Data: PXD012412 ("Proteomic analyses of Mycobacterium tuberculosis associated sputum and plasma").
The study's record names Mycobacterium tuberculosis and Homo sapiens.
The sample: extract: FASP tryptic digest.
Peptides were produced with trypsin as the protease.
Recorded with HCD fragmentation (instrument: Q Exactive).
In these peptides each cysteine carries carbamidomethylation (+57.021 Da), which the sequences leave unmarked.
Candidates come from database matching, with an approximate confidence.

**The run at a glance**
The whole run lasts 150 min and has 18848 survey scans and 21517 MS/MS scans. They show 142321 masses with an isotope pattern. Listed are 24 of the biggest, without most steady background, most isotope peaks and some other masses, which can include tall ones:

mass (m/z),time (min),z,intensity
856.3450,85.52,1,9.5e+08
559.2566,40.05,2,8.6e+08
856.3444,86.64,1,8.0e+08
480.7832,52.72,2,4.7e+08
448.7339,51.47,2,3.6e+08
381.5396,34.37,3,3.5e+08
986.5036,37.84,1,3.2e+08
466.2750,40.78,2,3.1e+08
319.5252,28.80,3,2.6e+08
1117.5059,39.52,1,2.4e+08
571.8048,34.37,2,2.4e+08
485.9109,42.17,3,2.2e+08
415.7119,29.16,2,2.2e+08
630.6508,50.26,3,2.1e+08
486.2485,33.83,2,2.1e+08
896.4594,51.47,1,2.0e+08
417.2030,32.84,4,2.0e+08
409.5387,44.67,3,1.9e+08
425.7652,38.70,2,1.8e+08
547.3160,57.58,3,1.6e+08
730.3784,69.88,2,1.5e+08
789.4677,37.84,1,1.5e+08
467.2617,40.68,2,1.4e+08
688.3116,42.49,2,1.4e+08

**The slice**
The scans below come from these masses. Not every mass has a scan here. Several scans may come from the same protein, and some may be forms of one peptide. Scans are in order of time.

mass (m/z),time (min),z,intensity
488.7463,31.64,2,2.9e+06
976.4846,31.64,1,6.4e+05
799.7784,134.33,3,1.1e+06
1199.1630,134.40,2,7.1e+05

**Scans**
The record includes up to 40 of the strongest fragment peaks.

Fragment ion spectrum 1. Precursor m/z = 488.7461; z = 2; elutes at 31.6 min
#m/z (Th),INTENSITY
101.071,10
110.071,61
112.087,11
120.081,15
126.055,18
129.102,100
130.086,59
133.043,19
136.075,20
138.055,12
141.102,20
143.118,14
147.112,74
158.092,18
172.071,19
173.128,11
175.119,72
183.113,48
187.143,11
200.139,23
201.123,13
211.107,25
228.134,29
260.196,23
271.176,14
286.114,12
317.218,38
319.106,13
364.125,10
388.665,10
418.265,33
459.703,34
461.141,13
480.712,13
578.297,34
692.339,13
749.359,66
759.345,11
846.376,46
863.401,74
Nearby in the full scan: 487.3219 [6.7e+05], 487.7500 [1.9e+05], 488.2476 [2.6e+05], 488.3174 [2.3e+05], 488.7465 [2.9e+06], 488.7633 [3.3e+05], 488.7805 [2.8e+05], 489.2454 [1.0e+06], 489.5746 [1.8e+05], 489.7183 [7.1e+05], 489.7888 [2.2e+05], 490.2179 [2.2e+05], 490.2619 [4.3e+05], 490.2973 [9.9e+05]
Peptide: INGNCTGIK
Estimated confidence: 0.99
From: Alpha-amylase 1A (AMY1A, P0DUB6) (or a close relative)
Ion assignments: 129.102 [y1-H2O+], 147.112 [y1+], 863.401 [y8+], 749.359 [y7+], 130.086 [y1-NH3+], 846.376 [y8-NH3+], 317.218 [y3+], 578.297 [y5+], 418.265 [y4+], 228.134 [b2+], 211.107 [b2-NH3+], 200.139 [a2+], 260.196 [y2+], 133.043 [Imm-C(cam)], 172.071 [int. NG], 319.106 [int. CTG], 692.339 [y6+], 201.123 [y4-NH3++], 286.114 [int. NGN]

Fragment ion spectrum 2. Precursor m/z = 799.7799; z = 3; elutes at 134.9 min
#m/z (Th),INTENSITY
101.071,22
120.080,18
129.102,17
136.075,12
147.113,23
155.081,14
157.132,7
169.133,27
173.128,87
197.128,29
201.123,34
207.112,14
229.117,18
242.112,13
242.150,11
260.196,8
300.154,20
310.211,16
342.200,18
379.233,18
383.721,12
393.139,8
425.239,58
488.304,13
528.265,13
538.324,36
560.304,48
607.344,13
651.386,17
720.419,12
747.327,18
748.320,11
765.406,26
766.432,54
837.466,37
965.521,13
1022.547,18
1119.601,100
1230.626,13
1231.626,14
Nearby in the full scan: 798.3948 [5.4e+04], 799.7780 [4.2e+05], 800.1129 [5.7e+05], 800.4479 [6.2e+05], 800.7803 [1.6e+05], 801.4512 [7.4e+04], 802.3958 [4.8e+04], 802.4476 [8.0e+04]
Peptide: SLPVLDLIDAIQPGSINYDLLK
Estimated confidence: 0.90
From: Plastin-2 (LCP1, P13796)
Ion assignments: 1119.601 [y10+], 173.128 [a2+], 425.239 [int. PVLD], 560.304 [y10++], 538.324 [int. PVLDL], 201.123 [b2+], 197.128 [int. PV], 169.133 [int. PV-CO], 765.406 [y6+], 147.113 [y1+], 101.071 [Imm-Q], 300.154 [int. IDA], 342.200 [int. LDL], 1022.547 [y9+], 229.117 [int. LD], 379.233 [b4-H2O+], 129.102 [y1-H2O+], 310.211 [int. LPV], 1231.626 [y11-NH3+ isotope], 155.081 [int. PG], 965.521 [y8+], 1230.626 [y11-NH3+], 242.112 [int. PGS], 488.304 [y4+], 607.344 [b6-H2O+], 720.419 [b7-H2O+], 136.075 [Imm-Y], 242.150 [int. IQ], 260.196 [y2+], 393.139 [int. NYD]

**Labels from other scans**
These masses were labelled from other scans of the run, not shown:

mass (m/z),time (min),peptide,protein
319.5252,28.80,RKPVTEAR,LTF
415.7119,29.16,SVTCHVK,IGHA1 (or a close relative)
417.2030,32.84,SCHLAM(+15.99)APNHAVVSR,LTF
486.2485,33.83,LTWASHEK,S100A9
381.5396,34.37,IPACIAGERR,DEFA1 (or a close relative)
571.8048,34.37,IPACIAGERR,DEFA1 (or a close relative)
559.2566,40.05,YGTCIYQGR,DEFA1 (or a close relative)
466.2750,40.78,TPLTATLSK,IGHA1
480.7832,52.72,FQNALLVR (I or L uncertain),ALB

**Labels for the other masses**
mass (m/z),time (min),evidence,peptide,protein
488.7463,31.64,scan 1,INGNCTGIK,AMY1A (or a close relative)
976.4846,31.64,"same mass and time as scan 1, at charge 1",INGNCTGIK,AMY1A (or a close relative)
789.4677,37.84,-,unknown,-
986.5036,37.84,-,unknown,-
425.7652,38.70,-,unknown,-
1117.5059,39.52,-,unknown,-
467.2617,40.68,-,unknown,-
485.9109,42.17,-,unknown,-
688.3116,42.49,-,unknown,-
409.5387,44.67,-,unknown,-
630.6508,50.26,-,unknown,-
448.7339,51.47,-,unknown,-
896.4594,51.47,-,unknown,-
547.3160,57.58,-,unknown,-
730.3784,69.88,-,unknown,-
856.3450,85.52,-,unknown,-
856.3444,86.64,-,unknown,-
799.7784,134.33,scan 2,SLPVLDLIDAIQPGSINYDLLK,LCP1
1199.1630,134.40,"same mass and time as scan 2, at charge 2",SLPVLDLIDAIQPGSINYDLLK,LCP1